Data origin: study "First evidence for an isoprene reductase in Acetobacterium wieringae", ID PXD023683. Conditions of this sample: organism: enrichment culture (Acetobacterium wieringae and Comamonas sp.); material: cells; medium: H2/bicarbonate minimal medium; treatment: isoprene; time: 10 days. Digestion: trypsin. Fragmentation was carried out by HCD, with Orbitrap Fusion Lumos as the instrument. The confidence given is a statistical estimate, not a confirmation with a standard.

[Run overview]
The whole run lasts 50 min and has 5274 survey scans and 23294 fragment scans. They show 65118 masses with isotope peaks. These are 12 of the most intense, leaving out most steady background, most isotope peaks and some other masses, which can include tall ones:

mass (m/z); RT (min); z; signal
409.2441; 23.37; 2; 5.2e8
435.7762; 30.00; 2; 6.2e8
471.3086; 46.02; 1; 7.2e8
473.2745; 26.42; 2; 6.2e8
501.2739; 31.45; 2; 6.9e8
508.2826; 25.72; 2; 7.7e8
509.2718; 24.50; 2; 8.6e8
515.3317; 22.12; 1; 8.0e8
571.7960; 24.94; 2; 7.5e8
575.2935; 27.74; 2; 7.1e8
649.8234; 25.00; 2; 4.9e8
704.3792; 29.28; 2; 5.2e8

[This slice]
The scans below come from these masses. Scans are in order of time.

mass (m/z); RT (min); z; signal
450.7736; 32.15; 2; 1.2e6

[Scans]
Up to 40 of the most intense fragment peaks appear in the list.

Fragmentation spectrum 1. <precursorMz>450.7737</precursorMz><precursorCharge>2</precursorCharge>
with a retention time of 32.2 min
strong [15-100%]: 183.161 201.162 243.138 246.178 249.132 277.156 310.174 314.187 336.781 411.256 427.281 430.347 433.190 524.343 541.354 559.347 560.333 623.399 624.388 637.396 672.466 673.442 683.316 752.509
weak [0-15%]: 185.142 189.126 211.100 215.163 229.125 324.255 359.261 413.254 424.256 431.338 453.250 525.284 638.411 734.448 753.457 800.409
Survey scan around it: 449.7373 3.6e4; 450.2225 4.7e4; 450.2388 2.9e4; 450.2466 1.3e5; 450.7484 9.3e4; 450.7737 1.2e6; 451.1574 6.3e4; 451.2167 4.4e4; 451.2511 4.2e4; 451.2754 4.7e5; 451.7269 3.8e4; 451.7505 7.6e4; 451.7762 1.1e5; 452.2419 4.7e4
Ion assignments: b2-H2O at 211.100, b2 at 229.125, y2 at 246.178, y3 at 359.261, b4-H2O at 453.250, y5-H2O at 541.354, y5 at 559.347, y7-H2O at 753.457
Top candidate: EVLEAIVK
Confidence: 85%

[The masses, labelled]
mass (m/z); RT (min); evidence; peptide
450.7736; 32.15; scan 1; EVLEAIVK